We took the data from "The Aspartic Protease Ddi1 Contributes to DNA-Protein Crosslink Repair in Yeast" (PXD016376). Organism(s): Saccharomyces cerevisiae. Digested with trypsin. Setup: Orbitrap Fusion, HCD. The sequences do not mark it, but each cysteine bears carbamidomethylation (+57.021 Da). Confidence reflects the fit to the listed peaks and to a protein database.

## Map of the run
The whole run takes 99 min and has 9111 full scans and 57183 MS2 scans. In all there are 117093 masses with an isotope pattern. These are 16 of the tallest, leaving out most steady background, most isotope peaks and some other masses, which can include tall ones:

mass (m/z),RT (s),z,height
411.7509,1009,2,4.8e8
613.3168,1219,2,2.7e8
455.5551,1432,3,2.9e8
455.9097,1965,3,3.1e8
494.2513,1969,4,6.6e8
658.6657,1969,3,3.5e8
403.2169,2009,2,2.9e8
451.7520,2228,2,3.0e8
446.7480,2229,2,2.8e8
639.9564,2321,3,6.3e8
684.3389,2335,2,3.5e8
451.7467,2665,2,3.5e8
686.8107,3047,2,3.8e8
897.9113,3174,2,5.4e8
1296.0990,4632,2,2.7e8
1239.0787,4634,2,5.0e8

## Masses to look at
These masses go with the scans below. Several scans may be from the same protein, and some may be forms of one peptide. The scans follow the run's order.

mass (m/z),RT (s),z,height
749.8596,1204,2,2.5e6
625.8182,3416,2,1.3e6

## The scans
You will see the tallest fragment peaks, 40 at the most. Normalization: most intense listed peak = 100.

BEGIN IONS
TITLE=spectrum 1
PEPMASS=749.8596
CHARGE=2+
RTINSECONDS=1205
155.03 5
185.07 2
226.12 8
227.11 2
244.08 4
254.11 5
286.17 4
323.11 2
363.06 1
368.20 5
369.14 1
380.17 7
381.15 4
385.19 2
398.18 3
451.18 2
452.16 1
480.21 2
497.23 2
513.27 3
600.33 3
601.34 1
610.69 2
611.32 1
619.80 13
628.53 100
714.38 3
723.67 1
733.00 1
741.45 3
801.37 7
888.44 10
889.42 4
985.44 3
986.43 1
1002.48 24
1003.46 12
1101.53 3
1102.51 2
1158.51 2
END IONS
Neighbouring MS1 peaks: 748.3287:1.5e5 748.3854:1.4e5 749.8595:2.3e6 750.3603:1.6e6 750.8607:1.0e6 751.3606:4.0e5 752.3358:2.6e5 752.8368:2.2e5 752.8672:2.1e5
Proposed peptide: ENPGVNSSNSGAVTR(+10) - 0.99
What each peak is:
- y(2), 286.17
- y(6), 600.33
- y(7), 714.38
- y(9), 888.44
- y(10), 1002.48
- y(11), 1101.53
- b(4), 398.18
- b(5), 497.23
- b(10), 986.43
- y(10)-NH3, 985.44
- y(13)-NH3 2+, 619.80
- b(4)-NH3, 381.15
- b(5)-NH3, 480.21
- int. NPGV, 368.20
- y(6) 13C, 601.34

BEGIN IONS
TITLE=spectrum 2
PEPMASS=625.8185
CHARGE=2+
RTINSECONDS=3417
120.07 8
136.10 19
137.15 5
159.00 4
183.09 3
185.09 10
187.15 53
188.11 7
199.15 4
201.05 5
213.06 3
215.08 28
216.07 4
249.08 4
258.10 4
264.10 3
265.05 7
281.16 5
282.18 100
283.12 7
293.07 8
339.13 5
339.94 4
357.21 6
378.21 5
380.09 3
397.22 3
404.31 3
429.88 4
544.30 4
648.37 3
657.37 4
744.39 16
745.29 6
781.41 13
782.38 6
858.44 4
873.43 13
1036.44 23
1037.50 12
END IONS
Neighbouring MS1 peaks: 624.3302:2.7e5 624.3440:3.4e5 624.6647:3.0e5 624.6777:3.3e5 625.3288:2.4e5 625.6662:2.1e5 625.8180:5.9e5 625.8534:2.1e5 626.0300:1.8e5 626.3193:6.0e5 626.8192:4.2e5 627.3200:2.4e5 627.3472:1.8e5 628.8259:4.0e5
Proposed peptide: TLYESLFDPR(+10) - 0.99
What each peak is:
- y(2), 282.18
- y(3), 397.22
- y(4), 544.30
- y(5), 657.37
- y(6), 744.39
- y(7), 873.43
- b(3), 378.21
- a(2), 187.15

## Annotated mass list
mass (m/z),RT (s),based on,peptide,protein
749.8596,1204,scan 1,ENPGVNSSNSGAVTR(+10),RVB1
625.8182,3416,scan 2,TLYESLFDPR(+10),MAK21